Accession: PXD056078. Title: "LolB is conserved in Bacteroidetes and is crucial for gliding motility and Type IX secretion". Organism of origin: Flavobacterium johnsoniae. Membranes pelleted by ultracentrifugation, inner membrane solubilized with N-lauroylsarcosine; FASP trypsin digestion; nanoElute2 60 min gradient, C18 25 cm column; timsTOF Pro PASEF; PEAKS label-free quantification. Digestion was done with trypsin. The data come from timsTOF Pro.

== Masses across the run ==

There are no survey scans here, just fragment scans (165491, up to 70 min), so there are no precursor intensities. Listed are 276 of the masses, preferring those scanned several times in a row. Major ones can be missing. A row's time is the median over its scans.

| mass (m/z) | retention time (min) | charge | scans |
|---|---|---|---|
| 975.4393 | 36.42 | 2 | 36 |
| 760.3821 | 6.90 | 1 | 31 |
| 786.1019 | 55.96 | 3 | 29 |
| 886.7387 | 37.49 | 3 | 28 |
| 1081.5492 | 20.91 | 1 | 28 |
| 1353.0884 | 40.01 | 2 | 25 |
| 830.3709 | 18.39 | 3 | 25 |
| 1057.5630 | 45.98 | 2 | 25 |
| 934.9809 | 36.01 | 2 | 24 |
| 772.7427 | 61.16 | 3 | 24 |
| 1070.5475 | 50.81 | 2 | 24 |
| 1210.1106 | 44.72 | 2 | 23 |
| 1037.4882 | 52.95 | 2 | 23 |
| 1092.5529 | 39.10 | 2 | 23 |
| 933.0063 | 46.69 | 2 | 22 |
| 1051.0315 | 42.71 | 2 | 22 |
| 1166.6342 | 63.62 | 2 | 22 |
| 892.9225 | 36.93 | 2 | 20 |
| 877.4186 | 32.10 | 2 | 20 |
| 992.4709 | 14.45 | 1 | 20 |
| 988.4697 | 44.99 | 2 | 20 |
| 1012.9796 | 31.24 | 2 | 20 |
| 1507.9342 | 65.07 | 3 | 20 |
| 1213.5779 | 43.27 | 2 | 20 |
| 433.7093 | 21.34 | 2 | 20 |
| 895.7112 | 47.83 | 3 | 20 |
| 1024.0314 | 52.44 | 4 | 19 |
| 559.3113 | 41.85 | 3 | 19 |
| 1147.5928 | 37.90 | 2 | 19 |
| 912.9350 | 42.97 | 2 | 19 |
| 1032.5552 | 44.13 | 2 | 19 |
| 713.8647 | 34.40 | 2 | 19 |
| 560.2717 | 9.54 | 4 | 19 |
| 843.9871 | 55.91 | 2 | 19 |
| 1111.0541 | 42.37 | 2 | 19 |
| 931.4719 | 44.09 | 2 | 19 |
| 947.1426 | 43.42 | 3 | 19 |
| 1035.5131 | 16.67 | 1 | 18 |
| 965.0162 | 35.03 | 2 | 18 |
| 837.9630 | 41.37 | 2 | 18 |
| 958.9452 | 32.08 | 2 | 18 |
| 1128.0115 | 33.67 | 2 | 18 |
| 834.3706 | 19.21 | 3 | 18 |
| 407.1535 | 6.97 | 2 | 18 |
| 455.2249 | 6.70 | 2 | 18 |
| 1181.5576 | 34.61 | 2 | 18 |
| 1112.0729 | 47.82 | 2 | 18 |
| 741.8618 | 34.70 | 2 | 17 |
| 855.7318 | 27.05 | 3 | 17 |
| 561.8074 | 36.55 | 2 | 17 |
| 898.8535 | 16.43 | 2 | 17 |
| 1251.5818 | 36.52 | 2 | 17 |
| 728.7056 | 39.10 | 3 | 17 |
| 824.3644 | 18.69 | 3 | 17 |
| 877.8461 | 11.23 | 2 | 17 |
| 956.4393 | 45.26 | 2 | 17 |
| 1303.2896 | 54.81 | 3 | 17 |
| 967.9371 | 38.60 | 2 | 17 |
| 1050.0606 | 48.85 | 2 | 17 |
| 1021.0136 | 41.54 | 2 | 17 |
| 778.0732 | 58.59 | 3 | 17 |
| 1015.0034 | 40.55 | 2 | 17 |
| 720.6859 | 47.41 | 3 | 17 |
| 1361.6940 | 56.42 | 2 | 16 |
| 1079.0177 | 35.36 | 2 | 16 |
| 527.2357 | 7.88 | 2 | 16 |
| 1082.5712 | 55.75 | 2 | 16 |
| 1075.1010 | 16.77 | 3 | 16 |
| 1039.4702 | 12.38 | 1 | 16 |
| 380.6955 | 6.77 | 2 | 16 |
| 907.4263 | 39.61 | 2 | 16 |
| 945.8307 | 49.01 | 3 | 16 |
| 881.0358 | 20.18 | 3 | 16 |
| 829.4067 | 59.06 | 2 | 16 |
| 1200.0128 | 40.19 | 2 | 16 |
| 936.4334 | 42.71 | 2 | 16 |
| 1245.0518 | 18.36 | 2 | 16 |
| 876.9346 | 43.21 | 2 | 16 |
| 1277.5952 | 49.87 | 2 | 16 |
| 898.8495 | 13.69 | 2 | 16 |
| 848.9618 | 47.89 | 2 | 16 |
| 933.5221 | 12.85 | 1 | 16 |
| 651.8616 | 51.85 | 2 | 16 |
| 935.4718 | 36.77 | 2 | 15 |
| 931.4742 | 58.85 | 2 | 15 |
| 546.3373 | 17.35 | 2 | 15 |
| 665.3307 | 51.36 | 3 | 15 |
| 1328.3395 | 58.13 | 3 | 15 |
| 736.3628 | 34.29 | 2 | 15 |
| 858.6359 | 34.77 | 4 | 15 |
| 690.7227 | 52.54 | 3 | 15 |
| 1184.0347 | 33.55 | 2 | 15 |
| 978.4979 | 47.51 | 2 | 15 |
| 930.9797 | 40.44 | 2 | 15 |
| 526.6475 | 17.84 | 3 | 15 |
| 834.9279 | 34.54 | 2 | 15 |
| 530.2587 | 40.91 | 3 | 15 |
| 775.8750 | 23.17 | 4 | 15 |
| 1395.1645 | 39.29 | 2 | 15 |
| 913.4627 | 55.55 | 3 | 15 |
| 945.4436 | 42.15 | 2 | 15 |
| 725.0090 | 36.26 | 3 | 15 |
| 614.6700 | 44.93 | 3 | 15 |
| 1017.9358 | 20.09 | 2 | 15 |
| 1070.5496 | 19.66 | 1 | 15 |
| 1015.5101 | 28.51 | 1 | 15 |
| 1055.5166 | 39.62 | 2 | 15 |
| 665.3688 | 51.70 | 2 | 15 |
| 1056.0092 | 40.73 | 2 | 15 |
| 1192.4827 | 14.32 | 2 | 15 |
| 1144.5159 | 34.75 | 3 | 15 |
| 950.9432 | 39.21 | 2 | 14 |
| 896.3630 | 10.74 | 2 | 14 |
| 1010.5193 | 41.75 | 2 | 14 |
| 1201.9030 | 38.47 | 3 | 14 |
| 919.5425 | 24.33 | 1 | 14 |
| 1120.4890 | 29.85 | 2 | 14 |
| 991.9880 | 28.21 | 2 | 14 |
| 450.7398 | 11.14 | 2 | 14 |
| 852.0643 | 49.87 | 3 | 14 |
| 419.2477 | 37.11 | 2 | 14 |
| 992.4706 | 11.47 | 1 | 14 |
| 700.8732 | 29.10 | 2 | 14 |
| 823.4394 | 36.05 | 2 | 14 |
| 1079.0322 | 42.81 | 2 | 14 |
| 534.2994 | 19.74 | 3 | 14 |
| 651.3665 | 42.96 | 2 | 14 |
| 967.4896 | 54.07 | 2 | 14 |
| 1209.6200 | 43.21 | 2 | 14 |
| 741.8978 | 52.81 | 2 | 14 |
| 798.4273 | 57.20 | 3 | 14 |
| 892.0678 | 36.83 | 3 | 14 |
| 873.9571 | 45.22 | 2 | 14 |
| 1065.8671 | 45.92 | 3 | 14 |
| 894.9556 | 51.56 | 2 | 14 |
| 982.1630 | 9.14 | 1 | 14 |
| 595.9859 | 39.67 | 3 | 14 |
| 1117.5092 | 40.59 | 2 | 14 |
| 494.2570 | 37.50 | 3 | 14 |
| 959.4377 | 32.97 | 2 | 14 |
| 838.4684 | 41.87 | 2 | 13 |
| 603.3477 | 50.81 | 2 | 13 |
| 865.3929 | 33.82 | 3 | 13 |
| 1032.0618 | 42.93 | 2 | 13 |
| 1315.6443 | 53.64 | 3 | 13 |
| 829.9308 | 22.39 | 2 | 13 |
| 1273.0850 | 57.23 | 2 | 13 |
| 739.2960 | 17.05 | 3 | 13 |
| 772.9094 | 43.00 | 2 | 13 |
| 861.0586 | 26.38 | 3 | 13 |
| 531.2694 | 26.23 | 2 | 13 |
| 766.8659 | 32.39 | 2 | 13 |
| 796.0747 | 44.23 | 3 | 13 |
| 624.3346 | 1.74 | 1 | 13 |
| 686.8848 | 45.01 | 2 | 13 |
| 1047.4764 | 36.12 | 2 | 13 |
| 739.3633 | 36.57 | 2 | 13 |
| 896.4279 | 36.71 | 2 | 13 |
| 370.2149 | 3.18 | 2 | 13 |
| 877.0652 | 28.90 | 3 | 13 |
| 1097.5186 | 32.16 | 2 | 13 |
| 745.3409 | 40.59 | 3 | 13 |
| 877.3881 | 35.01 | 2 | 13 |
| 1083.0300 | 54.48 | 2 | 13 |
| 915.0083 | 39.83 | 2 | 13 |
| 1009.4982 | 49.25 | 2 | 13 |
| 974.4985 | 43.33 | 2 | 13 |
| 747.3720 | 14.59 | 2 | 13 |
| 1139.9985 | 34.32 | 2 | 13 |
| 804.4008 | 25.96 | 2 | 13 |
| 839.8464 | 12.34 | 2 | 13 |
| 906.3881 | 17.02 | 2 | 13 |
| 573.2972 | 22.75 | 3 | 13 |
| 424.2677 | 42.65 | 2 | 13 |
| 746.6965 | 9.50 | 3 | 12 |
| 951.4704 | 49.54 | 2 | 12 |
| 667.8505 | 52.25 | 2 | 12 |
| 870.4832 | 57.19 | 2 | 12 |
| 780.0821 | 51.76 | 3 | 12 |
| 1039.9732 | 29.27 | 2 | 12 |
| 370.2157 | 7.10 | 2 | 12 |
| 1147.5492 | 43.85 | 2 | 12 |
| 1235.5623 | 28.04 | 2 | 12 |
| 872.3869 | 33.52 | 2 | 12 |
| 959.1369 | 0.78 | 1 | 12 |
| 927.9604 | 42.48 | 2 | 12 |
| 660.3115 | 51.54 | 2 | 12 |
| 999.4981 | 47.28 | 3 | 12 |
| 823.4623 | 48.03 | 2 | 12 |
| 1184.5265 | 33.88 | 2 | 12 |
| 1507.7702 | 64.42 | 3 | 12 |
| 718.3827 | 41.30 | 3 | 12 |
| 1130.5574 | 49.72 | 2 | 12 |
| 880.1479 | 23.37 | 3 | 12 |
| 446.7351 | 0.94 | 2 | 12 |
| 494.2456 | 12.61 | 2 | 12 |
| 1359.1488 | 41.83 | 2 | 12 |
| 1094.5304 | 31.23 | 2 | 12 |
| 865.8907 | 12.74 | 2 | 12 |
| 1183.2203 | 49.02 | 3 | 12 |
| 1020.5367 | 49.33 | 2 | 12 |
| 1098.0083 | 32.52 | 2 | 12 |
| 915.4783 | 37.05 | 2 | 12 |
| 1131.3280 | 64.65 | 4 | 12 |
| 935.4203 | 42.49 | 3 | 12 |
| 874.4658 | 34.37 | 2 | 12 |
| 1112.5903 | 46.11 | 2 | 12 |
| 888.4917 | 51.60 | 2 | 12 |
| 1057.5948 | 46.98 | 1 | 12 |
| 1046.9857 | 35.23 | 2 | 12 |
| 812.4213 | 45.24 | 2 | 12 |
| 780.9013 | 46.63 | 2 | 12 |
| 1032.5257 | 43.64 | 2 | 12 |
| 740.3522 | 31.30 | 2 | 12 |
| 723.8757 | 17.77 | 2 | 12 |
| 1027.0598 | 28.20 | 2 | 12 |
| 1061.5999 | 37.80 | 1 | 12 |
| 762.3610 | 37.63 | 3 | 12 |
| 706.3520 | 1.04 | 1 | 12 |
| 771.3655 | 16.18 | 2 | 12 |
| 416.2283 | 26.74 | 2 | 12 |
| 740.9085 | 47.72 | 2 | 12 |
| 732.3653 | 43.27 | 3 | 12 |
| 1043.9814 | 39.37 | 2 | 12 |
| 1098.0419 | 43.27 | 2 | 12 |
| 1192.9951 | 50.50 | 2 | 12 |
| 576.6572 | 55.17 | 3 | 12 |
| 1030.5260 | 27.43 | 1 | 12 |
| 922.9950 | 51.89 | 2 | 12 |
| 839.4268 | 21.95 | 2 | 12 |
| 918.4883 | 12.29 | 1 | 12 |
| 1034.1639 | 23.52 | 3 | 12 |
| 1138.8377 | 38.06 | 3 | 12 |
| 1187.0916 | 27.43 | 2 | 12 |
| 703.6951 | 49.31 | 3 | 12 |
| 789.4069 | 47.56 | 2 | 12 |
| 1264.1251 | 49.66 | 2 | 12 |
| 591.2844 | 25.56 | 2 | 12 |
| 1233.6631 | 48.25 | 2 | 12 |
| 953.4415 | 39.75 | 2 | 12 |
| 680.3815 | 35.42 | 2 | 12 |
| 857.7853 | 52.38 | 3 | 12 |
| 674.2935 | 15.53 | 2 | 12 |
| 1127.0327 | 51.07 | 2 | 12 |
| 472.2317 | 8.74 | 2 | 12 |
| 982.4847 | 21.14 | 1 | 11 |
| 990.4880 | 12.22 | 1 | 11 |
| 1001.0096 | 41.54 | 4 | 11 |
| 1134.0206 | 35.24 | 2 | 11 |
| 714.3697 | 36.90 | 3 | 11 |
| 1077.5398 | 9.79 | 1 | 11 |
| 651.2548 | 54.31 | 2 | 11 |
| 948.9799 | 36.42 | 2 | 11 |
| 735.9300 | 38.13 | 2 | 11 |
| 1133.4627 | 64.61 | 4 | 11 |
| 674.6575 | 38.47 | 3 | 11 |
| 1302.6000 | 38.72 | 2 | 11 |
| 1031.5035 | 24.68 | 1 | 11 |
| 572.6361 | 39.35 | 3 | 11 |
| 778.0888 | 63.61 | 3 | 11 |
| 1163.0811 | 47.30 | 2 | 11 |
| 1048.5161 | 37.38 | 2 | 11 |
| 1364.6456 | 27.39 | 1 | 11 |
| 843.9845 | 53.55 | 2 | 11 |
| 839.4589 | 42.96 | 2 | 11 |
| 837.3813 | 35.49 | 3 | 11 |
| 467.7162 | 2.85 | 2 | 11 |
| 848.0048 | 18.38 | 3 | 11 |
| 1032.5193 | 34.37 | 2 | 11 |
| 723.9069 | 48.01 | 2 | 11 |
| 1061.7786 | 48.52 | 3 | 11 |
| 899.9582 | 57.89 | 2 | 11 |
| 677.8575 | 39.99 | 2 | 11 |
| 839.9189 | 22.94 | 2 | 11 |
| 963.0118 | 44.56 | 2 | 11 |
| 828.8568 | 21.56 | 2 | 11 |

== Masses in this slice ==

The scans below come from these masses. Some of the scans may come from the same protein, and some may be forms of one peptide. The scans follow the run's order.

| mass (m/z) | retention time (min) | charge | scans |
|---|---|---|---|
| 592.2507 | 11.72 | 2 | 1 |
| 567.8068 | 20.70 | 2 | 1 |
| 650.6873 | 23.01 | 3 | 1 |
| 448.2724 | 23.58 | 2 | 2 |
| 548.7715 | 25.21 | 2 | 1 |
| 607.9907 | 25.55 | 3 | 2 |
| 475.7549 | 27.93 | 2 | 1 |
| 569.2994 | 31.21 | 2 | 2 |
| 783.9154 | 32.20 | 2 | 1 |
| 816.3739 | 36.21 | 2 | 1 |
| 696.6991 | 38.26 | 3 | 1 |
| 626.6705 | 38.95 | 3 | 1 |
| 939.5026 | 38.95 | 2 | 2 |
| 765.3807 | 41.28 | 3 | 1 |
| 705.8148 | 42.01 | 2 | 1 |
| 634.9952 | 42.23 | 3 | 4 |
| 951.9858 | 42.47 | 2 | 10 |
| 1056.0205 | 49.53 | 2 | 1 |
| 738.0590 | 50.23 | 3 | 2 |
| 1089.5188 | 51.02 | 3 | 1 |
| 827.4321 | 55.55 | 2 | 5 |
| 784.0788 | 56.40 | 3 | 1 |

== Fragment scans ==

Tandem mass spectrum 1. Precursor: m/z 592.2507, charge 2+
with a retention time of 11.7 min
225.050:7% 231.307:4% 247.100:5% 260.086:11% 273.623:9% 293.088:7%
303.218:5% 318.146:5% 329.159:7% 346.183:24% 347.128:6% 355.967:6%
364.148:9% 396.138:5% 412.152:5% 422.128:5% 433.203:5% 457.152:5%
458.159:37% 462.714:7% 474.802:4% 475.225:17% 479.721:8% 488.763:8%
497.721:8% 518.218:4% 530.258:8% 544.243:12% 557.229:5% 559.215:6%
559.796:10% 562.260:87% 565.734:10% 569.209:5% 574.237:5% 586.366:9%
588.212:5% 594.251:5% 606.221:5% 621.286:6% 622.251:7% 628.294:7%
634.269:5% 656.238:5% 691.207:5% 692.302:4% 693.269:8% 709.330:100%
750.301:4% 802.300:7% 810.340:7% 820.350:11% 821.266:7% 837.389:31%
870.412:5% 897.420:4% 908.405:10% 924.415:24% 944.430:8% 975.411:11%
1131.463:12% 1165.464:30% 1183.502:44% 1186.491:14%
Matched peaks:
346.183: y3
475.225: y4
562.260: y5
709.330: y6
837.389: y7
924.415: y8
462.714: y8 2+
260.086: b3
622.251: b6
329.159: y3-NH3
544.243: y5-H2O
692.302: y6-NH3
820.350: y7-NH3
497.721: y9-NH3 2+
458.159: b5-NH3
594.251: a6
1183.502: precursor
Assignment: DGSSQFSEGNR
Certainty: very strong
Source protein: SusC-like TonB-dependent receptor (Fjoh_3525, A5FE36)

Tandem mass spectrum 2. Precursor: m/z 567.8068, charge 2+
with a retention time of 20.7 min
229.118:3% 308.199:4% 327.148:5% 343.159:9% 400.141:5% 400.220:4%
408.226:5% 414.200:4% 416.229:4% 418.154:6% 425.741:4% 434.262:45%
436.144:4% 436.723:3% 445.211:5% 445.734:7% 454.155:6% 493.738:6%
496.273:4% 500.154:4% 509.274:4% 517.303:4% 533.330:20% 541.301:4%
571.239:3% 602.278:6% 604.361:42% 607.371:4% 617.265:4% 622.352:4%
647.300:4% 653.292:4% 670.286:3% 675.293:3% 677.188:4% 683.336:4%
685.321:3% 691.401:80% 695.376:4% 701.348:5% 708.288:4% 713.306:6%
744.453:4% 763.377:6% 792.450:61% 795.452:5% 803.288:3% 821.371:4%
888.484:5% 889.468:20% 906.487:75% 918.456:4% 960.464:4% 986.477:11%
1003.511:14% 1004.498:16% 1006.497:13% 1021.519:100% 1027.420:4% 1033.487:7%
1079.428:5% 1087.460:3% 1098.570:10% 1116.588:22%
Matched peaks:
434.262: y4
533.330: y5
604.361: y6
691.401: y7
792.450: y8
906.487: y9
1021.519: y10
229.118: b2
343.159: b3
602.278: b6
701.348: b7
888.484: y9-H2O
889.468: y9-NH3
1003.511: y10-H2O
1004.498: y10-NH3
683.336: b7-H2O
418.154: internal DNTS
Assignment: IDNTSAVSSIK
Certainty: weak
Not ruled out: IDNTSAVSSLK [weak]
Source protein: SusC-like TonB-dependent receptor (Fjoh_3525, A5FE36)

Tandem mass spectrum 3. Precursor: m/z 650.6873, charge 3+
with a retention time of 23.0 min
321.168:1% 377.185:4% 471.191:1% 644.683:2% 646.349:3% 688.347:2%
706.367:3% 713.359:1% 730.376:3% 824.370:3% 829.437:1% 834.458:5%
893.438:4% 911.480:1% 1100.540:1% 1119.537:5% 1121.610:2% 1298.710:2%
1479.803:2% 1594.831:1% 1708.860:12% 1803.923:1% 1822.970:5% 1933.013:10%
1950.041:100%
Matched peaks:
706.367: y6
834.458: y7
1121.610: y10
646.349: y12 2+
1479.803: y14
1708.860: y16
911.480: y17 2+
730.376: b7
829.437: b8
1803.923: b17
688.347: y6-H2O
321.168: b6-H2O 2+
713.359: b7-NH3
644.683: precursor-H2O 3+
1950.041: precursor
Assignment: KIDNTSAVSSIKSEEITK
Certainty: weak
Not ruled out: KIDNTSAVSSLKSEEITK [weak]
Source protein: SusC-like TonB-dependent receptor (Fjoh_3525, A5FE36)

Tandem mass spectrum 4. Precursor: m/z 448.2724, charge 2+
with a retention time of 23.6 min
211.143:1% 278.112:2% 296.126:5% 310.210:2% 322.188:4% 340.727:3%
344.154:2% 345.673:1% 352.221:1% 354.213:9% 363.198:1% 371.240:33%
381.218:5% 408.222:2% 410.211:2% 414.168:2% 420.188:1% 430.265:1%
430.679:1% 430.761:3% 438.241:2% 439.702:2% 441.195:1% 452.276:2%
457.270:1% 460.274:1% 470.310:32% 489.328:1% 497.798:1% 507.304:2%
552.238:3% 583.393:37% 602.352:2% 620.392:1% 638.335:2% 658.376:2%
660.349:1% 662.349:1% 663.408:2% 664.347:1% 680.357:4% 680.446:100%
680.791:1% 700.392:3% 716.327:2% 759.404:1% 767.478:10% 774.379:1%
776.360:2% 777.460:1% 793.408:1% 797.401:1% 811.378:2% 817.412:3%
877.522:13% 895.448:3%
Matched peaks:
371.240: y3
470.310: y4
583.393: y5
680.446: y6
340.727: y6 2+
767.478: y7
354.213: y3-NH3
296.126: b3-NH3
408.222: b4-H2O
211.143: internal PL
310.210: internal PLV
Assignment: QSPLVPVR
Certainty: weak
Not ruled out: QSPIVPVR [weak]
Source protein: SusC-like TonB-dependent receptor (Fjoh_3525, A5FE36)

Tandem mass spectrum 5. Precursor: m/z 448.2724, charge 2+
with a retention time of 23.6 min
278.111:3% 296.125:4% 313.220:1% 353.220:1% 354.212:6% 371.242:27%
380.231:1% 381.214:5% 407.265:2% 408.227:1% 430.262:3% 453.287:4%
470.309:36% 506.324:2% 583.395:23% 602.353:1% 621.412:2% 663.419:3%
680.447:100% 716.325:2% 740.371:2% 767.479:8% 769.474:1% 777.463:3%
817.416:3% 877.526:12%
Matched peaks:
371.242: y3
470.309: y4
583.395: y5
680.447: y6
767.479: y7
354.212: y3-NH3
453.287: y4-NH3
663.419: y6-NH3
296.125: b3-NH3
408.227: b4-H2O
407.265: internal PLVP
Assignment: QSPLVPVR
Certainty: weak
Not ruled out: QSPIVPVR [weak]
Source protein: SusC-like TonB-dependent receptor (Fjoh_3525, A5FE36)

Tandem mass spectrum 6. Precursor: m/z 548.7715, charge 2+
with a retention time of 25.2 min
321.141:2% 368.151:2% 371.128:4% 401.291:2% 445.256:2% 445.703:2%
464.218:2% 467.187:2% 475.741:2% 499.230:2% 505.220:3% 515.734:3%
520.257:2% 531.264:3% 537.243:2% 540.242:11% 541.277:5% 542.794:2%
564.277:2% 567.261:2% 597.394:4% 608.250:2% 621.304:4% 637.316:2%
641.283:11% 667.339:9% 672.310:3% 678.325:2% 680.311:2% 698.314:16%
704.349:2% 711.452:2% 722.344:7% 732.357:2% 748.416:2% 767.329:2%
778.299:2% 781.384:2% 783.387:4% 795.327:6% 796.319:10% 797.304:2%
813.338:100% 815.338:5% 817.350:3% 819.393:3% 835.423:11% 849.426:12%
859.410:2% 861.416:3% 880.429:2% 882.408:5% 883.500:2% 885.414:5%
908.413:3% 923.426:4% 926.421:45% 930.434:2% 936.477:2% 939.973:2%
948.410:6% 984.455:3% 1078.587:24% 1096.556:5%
Matched peaks:
540.242: y4
641.283: y5
698.314: y6
813.338: y7
926.421: y8
520.257: y9 2+
795.327: y7-H2O
796.319: y7-NH3
908.413: y8-H2O
Assignment: GILN(+0.98)GTDYSR
Certainty: very strong
Source protein: SusC-like TonB-dependent receptor (Fjoh_3525, A5FE36)

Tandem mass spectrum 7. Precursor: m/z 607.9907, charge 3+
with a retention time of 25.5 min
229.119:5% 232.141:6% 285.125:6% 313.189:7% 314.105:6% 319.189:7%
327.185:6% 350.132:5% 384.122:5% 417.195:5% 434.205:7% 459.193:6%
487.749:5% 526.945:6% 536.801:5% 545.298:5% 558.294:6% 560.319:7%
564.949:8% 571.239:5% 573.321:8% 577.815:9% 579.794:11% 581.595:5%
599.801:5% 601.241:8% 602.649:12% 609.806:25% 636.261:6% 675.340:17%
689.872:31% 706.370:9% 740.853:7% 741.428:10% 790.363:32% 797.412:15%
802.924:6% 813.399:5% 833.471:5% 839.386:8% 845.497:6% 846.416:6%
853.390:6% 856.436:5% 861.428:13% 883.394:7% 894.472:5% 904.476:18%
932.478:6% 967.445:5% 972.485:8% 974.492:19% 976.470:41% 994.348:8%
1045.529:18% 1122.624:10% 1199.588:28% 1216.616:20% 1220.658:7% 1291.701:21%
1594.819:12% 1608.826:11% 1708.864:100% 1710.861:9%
Matched peaks:
706.370: y6
1220.658: y11
1291.701: y12
689.872: y13 2+
797.412: y15 2+
1708.864: y16
229.119: b2
846.416: y16-NH3 2+
Assignment: IDNTSAVSSIKSEEITK
Certainty: weak
Not ruled out: IDNTSAVSSLKSEEITK [weak]
Source protein: SusC-like TonB-dependent receptor (Fjoh_3525, A5FE36)

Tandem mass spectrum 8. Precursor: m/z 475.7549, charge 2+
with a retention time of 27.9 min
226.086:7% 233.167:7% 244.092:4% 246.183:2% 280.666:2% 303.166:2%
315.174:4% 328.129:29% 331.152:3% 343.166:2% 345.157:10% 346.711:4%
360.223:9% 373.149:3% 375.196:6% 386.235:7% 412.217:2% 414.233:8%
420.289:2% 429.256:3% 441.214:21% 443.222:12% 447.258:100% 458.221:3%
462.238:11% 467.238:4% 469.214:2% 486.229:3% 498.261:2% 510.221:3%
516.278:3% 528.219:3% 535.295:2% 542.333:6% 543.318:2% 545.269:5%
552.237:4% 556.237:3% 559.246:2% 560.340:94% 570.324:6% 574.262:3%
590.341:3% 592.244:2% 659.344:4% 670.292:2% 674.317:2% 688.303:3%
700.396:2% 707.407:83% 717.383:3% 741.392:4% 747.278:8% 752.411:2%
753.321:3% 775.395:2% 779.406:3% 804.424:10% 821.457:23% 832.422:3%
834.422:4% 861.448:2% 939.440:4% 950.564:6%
Matched peaks:
246.183: y2
360.223: y3
447.258: y4
560.340: y5
707.407: y6
821.457: y7
244.092: b2
542.333: y5-H2O
543.318: y5-NH3
804.424: y7-NH3
226.086: b2-H2O
373.149: b3-H2O
486.229: b4-H2O
574.262: b5-NH3
688.303: b6-NH3
467.238: precursor-NH3 2+
414.233: internal LSNV
462.238: internal NFLS
Assignment: ENFLSNVK
Certainty: very strong
Source protein: SusC-like TonB-dependent receptor (Fjoh_3525, A5FE36)

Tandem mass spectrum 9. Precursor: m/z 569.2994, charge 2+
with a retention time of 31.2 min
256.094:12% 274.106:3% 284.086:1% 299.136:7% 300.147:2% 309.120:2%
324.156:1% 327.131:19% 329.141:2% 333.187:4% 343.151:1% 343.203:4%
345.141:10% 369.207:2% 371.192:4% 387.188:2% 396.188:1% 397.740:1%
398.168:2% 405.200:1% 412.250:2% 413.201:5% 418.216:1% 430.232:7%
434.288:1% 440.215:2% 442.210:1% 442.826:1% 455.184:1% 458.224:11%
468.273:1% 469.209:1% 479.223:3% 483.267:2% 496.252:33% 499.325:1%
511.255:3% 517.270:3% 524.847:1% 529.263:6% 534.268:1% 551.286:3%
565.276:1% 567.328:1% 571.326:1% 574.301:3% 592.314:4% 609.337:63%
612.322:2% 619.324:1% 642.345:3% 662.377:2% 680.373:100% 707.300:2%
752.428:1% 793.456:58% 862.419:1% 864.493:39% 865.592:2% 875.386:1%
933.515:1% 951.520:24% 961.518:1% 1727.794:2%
Matched peaks:
333.187: y3
496.252: y4
609.337: y5
680.373: y6
793.456: y7
864.493: y8
951.520: y9
274.106: b3
345.141: b4
458.224: b5
529.263: b6
642.345: b7
862.419: b9
479.223: y4-NH3
592.314: y5-NH3
933.515: y9-H2O
256.094: b3-H2O
327.131: b4-H2O
440.215: b5-H2O
511.255: b6-H2O
430.232: a5
Assignment: DASALAIYGTR
Certainty: very strong
Source protein: SusC-like TonB-dependent receptor (Fjoh_3525, A5FE36)

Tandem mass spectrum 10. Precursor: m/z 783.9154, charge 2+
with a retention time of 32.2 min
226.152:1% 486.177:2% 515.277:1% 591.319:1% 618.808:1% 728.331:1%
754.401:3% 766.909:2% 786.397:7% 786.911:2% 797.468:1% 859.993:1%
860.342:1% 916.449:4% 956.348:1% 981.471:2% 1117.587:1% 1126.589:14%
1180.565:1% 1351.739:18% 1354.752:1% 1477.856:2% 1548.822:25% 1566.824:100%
Matched peaks:
916.449: y8
515.277: y9 2+
1126.589: y10
1351.739: y12
1566.824: precursor
Assignment: NTPKPLSAFTTAYR
Certainty: strong
Source protein: SusC-like TonB-dependent receptor (Fjoh_3525, A5FE36)

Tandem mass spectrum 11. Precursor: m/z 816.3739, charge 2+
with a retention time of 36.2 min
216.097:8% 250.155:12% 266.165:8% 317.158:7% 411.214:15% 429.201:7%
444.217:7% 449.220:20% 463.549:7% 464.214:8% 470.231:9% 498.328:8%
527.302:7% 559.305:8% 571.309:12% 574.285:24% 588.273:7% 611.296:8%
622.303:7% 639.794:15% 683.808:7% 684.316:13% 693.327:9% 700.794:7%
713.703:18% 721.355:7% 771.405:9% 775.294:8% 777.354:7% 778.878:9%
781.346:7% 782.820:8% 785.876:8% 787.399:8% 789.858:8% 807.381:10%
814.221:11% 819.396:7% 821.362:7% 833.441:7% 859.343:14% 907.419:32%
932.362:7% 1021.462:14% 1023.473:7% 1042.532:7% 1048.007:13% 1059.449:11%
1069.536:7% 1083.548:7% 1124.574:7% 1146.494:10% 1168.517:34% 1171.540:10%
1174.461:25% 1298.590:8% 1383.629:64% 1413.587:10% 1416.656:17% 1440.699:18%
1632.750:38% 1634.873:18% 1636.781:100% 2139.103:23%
Matched peaks:
574.285: y4
721.355: y5
907.419: y7
1021.462: y8
1383.629: y11
464.214: b4
639.794: y10-H2O 2+
Assignment: FTSQFNGEFYTYK
Certainty: very strong
Source protein: SusC-like TonB-dependent receptor (Fjoh_3525, A5FE36)

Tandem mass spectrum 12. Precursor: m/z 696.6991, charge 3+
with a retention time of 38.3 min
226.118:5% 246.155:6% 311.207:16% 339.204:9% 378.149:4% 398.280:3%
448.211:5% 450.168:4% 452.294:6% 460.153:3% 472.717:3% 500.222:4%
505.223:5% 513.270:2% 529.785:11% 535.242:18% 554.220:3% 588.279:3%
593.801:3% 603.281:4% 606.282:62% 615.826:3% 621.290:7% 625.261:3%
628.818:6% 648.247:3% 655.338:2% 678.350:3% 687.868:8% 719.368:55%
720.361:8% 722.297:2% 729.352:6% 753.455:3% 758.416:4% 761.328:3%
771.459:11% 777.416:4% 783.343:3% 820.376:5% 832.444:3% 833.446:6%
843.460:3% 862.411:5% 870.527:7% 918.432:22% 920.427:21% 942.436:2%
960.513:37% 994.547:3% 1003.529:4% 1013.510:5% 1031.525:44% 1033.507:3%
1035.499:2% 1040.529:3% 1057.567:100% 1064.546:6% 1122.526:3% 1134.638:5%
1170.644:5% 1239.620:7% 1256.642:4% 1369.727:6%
Matched peaks:
246.155: y2
448.211: y4
535.242: y5
606.282: y6
719.368: y7
832.444: y8
960.513: y10
1057.567: y11
1170.644: y12
918.432: b10
1031.525: b11
1256.642: b14
628.818: b14 2+
1369.727: b15
777.416: b17 2+
588.279: y6-H2O
1040.529: y11-NH3
655.338: b7-H2O
1013.510: b11-H2O
1239.620: b14-NH3
226.118: internal PGA
339.204: internal IPGA
Assignment: GKVVDSSGMGIPGAIIASSDAR
Certainty: strong
Source protein: SusC-like TonB-dependent receptor (Fjoh_3525, A5FE36)
Likely co-fragmented peptide: QETYVPVTDLVK (2+, m/z 696.38): b5 621.290, y7 771.459, y8 870.527, y10 1134.638

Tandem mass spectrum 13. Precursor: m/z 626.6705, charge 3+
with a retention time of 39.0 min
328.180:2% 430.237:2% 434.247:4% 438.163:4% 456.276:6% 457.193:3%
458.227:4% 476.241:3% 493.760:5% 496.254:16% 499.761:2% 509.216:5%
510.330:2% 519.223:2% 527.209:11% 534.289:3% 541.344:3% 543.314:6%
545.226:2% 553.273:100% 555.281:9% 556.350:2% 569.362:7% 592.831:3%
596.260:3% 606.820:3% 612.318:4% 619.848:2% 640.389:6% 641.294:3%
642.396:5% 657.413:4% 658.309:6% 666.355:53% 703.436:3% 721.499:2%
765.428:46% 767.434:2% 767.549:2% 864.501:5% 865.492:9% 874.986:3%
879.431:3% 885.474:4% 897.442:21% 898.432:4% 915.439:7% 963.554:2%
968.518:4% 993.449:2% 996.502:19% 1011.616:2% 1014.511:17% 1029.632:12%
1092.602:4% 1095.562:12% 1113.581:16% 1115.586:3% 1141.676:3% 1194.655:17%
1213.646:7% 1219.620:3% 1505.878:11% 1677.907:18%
Matched peaks:
496.254: y4
553.273: y5
666.355: y6
765.428: y7
864.501: y8
963.554: y9
1092.602: y10
1505.878: y14
1677.907: y16
874.986: y17 2+
545.226: b6
658.309: b7
915.439: b9
458.227: b9 2+
1014.511: b10
1113.581: b11
606.820: b12 2+
527.209: b6-H2O
897.442: b9-H2O
898.432: b9-NH3
996.502: b10-H2O
1095.562: b11-H2O
1194.655: b12-H2O
Assignment: EAGDTALKEVVVIGYGTR
Certainty: very strong
Source protein: SusC-like TonB-dependent receptor (Fjoh_3525, A5FE36)

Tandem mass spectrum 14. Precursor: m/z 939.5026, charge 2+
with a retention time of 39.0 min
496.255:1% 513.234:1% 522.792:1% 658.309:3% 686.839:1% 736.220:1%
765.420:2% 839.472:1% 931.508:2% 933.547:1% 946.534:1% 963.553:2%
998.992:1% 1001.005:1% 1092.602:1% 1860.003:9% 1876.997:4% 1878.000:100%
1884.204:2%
Same neutral mass as scan 13, in a different charge state and at about the same time. Recurring here: scan 13's b7, y4, y7, y9 and y10.
Matched peaks:
496.255: y4
765.420: y7
963.553: y9
1092.602: y10
839.472: y16 2+
658.309: b7
946.534: y9-NH3
1878.000: precursor
Assignment: EAGDTALKEVVVIGYGTR
Certainty: strong
Source protein: SusC-like TonB-dependent receptor (Fjoh_3525, A5FE36)

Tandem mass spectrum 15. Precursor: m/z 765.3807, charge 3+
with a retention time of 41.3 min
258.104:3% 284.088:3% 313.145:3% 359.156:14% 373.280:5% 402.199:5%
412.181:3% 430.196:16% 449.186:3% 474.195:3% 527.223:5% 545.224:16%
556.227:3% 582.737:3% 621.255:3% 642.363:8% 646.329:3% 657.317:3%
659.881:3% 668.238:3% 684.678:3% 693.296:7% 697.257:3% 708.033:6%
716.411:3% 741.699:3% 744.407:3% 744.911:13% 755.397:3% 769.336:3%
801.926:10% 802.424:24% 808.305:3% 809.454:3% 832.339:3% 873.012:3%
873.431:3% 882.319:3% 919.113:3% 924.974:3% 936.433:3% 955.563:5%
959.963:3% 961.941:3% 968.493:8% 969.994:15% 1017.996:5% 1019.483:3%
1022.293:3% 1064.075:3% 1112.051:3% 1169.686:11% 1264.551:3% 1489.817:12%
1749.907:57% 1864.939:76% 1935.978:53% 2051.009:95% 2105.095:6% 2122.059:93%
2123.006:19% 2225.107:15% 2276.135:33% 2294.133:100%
Matched peaks:
373.280: y3
955.563: y9
1169.686: y11
744.407: y14 2+
801.926: y15 2+
1749.907: y16
1864.939: y17
1935.978: y18
968.493: y18 2+
2051.009: y19
2122.059: y20
1112.051: y21 2+
741.699: y21 3+
359.156: b4
430.196: b5
545.224: b6
412.181: b5-H2O
402.199: a5
2294.133: precursor
Assignment: ATADADFDGNFTINAKPGDILK
Certainty: very strong
Source protein: SusC-like TonB-dependent receptor (Fjoh_3525, A5FE36)

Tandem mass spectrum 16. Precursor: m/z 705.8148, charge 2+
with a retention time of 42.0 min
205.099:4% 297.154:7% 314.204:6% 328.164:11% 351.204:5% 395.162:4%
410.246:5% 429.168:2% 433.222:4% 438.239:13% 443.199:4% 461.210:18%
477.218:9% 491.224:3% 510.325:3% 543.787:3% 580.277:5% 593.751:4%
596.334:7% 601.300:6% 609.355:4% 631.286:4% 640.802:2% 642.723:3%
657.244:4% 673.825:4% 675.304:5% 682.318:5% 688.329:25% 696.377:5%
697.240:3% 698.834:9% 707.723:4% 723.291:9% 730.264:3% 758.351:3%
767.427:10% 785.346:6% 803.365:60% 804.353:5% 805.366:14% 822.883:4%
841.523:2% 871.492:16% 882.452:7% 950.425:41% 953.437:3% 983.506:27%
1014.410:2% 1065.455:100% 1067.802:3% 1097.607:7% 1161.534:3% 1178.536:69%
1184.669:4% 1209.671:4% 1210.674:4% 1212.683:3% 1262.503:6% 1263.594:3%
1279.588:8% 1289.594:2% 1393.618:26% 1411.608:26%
Matched peaks:
351.204: y3
438.239: y4
601.300: y5
688.329: y6
803.365: y7
950.425: y8
1065.455: y9
1178.536: y10
1279.588: y11
461.210: b4
723.291: b6
785.346: y7-H2O
631.286: y11-H2O 2+
328.164: b3-H2O
443.199: b4-H2O
205.099: a2
Assignment: MTIDFDSYSGFK
Certainty: very strong
Source protein: SusC-like TonB-dependent receptor (Fjoh_3525, A5FE36)

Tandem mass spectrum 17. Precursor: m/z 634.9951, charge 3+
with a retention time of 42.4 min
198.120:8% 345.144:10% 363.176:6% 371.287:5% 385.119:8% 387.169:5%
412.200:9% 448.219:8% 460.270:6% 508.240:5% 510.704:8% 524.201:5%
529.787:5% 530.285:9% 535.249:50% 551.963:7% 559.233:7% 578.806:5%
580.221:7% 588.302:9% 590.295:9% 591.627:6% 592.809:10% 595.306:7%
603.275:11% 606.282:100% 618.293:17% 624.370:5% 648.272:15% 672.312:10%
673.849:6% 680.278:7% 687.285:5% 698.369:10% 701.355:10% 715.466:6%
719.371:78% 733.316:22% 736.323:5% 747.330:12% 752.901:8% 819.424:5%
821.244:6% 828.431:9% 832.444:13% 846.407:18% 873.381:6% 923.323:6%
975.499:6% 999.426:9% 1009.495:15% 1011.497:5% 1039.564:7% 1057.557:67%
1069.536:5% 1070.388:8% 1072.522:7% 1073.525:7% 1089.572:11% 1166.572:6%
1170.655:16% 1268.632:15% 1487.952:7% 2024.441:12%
Relative to scan 12, the neutral mass is about 185.11 Da lighter. Recurring here: scan 12's y4, y5, y6, y7, y8, y11 and y12. Shifted by that mass: that scan's b10 to 733.316 (b8 here), b11 to 846.407 (b9 here).
Matched peaks:
448.219: y4
535.249: y5
606.282: y6
719.371: y7
832.444: y8
1057.557: y11
1170.655: y12
733.316: b8
846.407: b9
701.355: y7-H2O
1039.564: y11-H2O
1166.572: b13-H2O
Assignment: VVDSSGMGIPGAIIASSDAR
Certainty: strong
Source protein: SusC-like TonB-dependent receptor (Fjoh_3525, A5FE36)

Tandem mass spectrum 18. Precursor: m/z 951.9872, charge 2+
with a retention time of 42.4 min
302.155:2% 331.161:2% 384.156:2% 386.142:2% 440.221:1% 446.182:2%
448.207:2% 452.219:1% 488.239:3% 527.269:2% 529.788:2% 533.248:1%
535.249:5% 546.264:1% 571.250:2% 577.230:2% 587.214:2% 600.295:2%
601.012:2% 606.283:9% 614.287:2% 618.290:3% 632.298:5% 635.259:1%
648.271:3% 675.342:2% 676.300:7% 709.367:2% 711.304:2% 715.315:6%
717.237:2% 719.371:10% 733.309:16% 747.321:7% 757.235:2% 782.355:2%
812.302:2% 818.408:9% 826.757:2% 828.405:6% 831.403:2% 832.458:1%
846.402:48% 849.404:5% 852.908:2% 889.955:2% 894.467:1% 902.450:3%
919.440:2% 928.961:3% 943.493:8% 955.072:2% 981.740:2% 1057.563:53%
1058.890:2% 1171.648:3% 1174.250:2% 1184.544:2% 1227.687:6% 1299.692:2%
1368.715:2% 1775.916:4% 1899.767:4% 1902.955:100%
The same neutral mass as scan 17, at another charge and at about the same time. Recurring here: scan 17's b8, b9, y5, y6, y7, y8 and y11.
Matched peaks:
448.207: y4
535.249: y5
606.283: y6
719.371: y7
832.458: y8
1057.563: y11
1227.687: y13
852.908: y18 2+
902.450: y19 2+
488.239: b5
676.300: b7
733.309: b8
846.402: b9
1368.715: b15
943.493: y10-NH3
715.315: b8-H2O
828.405: b9-H2O
818.408: a9
1902.955: precursor
302.155: internal MGI
Assignment: VVDSSGMGIPGAIIASSDAR
Certainty: very strong
Source protein: SusC-like TonB-dependent receptor (Fjoh_3525, A5FE36)

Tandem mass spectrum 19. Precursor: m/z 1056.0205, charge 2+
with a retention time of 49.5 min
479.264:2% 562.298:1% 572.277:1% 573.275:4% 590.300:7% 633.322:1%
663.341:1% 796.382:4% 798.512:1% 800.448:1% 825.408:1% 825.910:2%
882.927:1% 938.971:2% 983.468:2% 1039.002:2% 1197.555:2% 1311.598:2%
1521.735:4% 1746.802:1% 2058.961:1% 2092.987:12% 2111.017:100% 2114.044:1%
Matched peaks:
633.322: y5
796.382: y6
1197.555: y9
1311.598: y10
1521.735: y12
825.408: y13 2+
938.971: y15 2+
590.300: b5
1746.802: y14-NH3
572.277: b5-H2O
573.275: b5-NH3
562.298: a5
2111.017: precursor
825.910: y13 2+ M+1
Assignment: FSLNQPINTNWYDEITR
Certainty: strong
Source protein: SusC-like TonB-dependent receptor (Fjoh_3525, A5FE36)

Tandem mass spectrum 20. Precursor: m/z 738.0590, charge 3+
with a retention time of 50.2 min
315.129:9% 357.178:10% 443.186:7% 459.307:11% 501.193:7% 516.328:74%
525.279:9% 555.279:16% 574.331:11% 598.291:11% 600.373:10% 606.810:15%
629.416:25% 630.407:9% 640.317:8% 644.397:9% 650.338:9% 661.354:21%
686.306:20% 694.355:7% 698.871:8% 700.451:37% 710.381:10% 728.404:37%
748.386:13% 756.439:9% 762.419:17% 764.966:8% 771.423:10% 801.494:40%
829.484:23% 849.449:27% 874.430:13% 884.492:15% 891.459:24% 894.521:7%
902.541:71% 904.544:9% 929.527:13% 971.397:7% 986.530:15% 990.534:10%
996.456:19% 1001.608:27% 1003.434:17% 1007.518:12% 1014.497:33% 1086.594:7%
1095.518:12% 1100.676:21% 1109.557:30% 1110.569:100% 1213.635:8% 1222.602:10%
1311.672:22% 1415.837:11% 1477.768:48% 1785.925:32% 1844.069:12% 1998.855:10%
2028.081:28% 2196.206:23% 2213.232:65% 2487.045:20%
Matched peaks:
574.331: y5
661.354: y6
762.419: y7
849.449: y8
1109.557: y10
555.279: y10 2+
728.404: b7
891.459: b8
990.534: b9
598.291: b6-NH3
710.381: b7-H2O
874.430: b8-NH3
1086.594: b10-NH3
Assignment: NTTNAILYVLPYSTSGLTQR
Certainty: strong
Source protein: SusC-like TonB-dependent receptor (Fjoh_3525, A5FE36)

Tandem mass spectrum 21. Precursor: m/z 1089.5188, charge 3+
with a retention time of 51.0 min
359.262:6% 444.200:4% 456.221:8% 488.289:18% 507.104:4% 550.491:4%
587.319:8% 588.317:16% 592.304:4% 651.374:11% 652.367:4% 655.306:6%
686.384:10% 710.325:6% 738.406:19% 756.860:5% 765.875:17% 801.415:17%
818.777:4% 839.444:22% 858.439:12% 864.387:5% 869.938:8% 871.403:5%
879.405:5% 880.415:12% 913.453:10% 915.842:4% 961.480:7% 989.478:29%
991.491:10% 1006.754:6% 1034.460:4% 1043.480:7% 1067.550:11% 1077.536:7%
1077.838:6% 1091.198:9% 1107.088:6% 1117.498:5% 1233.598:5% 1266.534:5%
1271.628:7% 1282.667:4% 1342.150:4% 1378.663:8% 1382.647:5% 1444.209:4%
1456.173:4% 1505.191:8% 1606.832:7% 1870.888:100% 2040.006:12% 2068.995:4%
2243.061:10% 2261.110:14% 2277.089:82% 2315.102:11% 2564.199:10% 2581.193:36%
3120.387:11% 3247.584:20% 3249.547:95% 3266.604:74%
Matched peaks:
359.262: y3
651.374: y5
738.406: y6
839.444: y7
1067.550: y9
1282.667: y11
1233.598: y22 2+
2581.193: y23
587.319: b5
686.384: b6
801.415: b7
858.439: b8
989.478: b9
1870.888: b17
2315.102: b21
1378.663: y12-H2O
2261.110: y20-NH3
2564.199: y23-NH3
2068.995: b19-NH3
961.480: a9
3266.604: precursor
456.221: internal NINN
655.306: internal PTDNIN
Assignment: NPLYVVDGMPTDNINNINTNDITSYEVLK
Certainty: strong
Source protein: SusC-like TonB-dependent receptor (Fjoh_3525, A5FE36)

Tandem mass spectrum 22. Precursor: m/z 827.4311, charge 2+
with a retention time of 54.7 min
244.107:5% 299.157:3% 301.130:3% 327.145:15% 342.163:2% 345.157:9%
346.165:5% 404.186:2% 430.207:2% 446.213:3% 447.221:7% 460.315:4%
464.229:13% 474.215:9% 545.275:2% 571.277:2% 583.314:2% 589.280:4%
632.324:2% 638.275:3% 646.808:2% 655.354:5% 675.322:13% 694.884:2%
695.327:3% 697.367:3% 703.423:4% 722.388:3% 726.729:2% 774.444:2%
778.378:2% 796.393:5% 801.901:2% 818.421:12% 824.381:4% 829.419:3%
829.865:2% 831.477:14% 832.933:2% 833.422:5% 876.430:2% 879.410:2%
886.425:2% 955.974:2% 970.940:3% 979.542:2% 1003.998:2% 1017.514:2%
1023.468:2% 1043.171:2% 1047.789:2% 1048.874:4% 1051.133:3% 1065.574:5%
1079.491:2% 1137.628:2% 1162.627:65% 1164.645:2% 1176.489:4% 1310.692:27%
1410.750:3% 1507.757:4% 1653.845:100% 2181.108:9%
Matched peaks:
460.315: y4
703.423: y6
774.444: y7
831.477: y8
1065.574: y10
1162.627: y11
655.354: y12 2+
1410.750: y13
244.107: b2
345.157: b3
589.280: b5
1507.757: b14
697.367: y13-NH3 2+
327.145: b3-H2O
474.215: b4-H2O
571.277: b5-H2O
818.421: precursor-H2O 2+
1653.845: precursor
Assignment: WGTFPSFGAGWIVTK
Certainty: very strong
Source protein: SusC-like TonB-dependent receptor (Fjoh_3525, A5FE36)

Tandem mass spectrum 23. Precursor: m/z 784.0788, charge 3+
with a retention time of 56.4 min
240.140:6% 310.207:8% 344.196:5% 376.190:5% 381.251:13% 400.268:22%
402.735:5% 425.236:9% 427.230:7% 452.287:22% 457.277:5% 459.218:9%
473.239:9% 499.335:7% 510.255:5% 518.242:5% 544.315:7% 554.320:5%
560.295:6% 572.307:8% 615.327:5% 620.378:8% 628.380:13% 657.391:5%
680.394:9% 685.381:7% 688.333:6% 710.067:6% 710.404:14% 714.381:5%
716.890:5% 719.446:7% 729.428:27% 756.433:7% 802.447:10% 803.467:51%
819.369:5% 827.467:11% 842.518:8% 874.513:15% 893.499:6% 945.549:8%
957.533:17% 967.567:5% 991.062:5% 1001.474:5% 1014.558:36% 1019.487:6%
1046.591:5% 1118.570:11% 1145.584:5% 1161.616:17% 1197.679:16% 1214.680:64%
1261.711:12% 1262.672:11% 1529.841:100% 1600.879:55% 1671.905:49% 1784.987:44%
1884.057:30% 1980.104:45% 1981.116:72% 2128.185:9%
Matched peaks:
803.467: y7
874.513: y8
945.549: y9
1046.591: y10
1214.680: y12
657.391: y13 2+
427.230: b4-H2O
1019.487: b10-H2O
1118.570: b11-H2O
Assignment: ISMLGFDSVSVPATAAPMTITLK
Certainty: strong
Source protein: SusC-like TonB-dependent receptor (Fjoh_3525, A5FE36)

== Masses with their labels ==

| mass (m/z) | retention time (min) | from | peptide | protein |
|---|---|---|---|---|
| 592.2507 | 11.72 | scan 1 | DGSSQFSEGNR | SusC-like TonB-dependent receptor (A5FE36) |
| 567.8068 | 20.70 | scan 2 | IDNTSAVSSIK (I or L uncertain) | SusC-like TonB-dependent receptor (A5FE36) |
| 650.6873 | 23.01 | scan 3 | KIDNTSAVSSIKSEEITK (I or L uncertain) | SusC-like TonB-dependent receptor (A5FE36) |
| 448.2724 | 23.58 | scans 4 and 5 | QSPLVPVR (I or L uncertain) | SusC-like TonB-dependent receptor (A5FE36) |
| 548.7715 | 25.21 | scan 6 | GILN(+0.98)GTDYSR | SusC-like TonB-dependent receptor (A5FE36) |
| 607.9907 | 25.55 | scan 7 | IDNTSAVSSIKSEEITK (I or L uncertain) | SusC-like TonB-dependent receptor (A5FE36) |
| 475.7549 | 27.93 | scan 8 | ENFLSNVK | SusC-like TonB-dependent receptor (A5FE36) |
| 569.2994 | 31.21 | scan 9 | DASALAIYGTR | SusC-like TonB-dependent receptor (A5FE36) |
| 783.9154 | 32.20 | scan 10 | NTPKPLSAFTTAYR | SusC-like TonB-dependent receptor (A5FE36) |
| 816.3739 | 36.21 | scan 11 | FTSQFNGEFYTYK | SusC-like TonB-dependent receptor (A5FE36) |
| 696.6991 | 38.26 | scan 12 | GKVVDSSGMGIPGAIIASSDAR | SusC-like TonB-dependent receptor (A5FE36) |
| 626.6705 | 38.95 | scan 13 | EAGDTALKEVVVIGYGTR | SusC-like TonB-dependent receptor (A5FE36) |
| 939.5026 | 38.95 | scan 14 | EAGDTALKEVVVIGYGTR | SusC-like TonB-dependent receptor (A5FE36) |
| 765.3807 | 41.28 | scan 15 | ATADADFDGNFTINAKPGDILK | SusC-like TonB-dependent receptor (A5FE36) |
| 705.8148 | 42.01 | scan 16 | MTIDFDSYSGFK | SusC-like TonB-dependent receptor (A5FE36) |
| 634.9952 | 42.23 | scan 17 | VVDSSGMGIPGAIIASSDAR | SusC-like TonB-dependent receptor (A5FE36) |
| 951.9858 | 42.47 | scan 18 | VVDSSGMGIPGAIIASSDAR | SusC-like TonB-dependent receptor (A5FE36) |
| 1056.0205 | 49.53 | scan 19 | FSLNQPINTNWYDEITR | SusC-like TonB-dependent receptor (A5FE36) |
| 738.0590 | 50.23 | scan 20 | NTTNAILYVLPYSTSGLTQR | SusC-like TonB-dependent receptor (A5FE36) |
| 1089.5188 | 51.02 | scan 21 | NPLYVVDGMPTDNINNINTNDITSYEVLK | SusC-like TonB-dependent receptor (A5FE36) |
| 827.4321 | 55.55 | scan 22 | WGTFPSFGAGWIVTK | SusC-like TonB-dependent receptor (A5FE36) |
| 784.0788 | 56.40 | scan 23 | ISMLGFDSVSVPATAAPMTITLK | SusC-like TonB-dependent receptor (A5FE36) |

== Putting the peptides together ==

- Scans 1, 2, 3, 4, 5, 6, 7, 8, 9, 10, 11, 12, 13, 14, 15, 16, 17, 18, 19, 20, 21, 22 and 23: 20 peptides of SusC-like TonB-dependent receptor (Fjoh_3525, A5FE36). These scans cover residues 27-111, 113-130, 174-213, 230-241, 269-285, 316-325, 353-374, 435-447, 586-619 and 700-719 of its 1000 residues.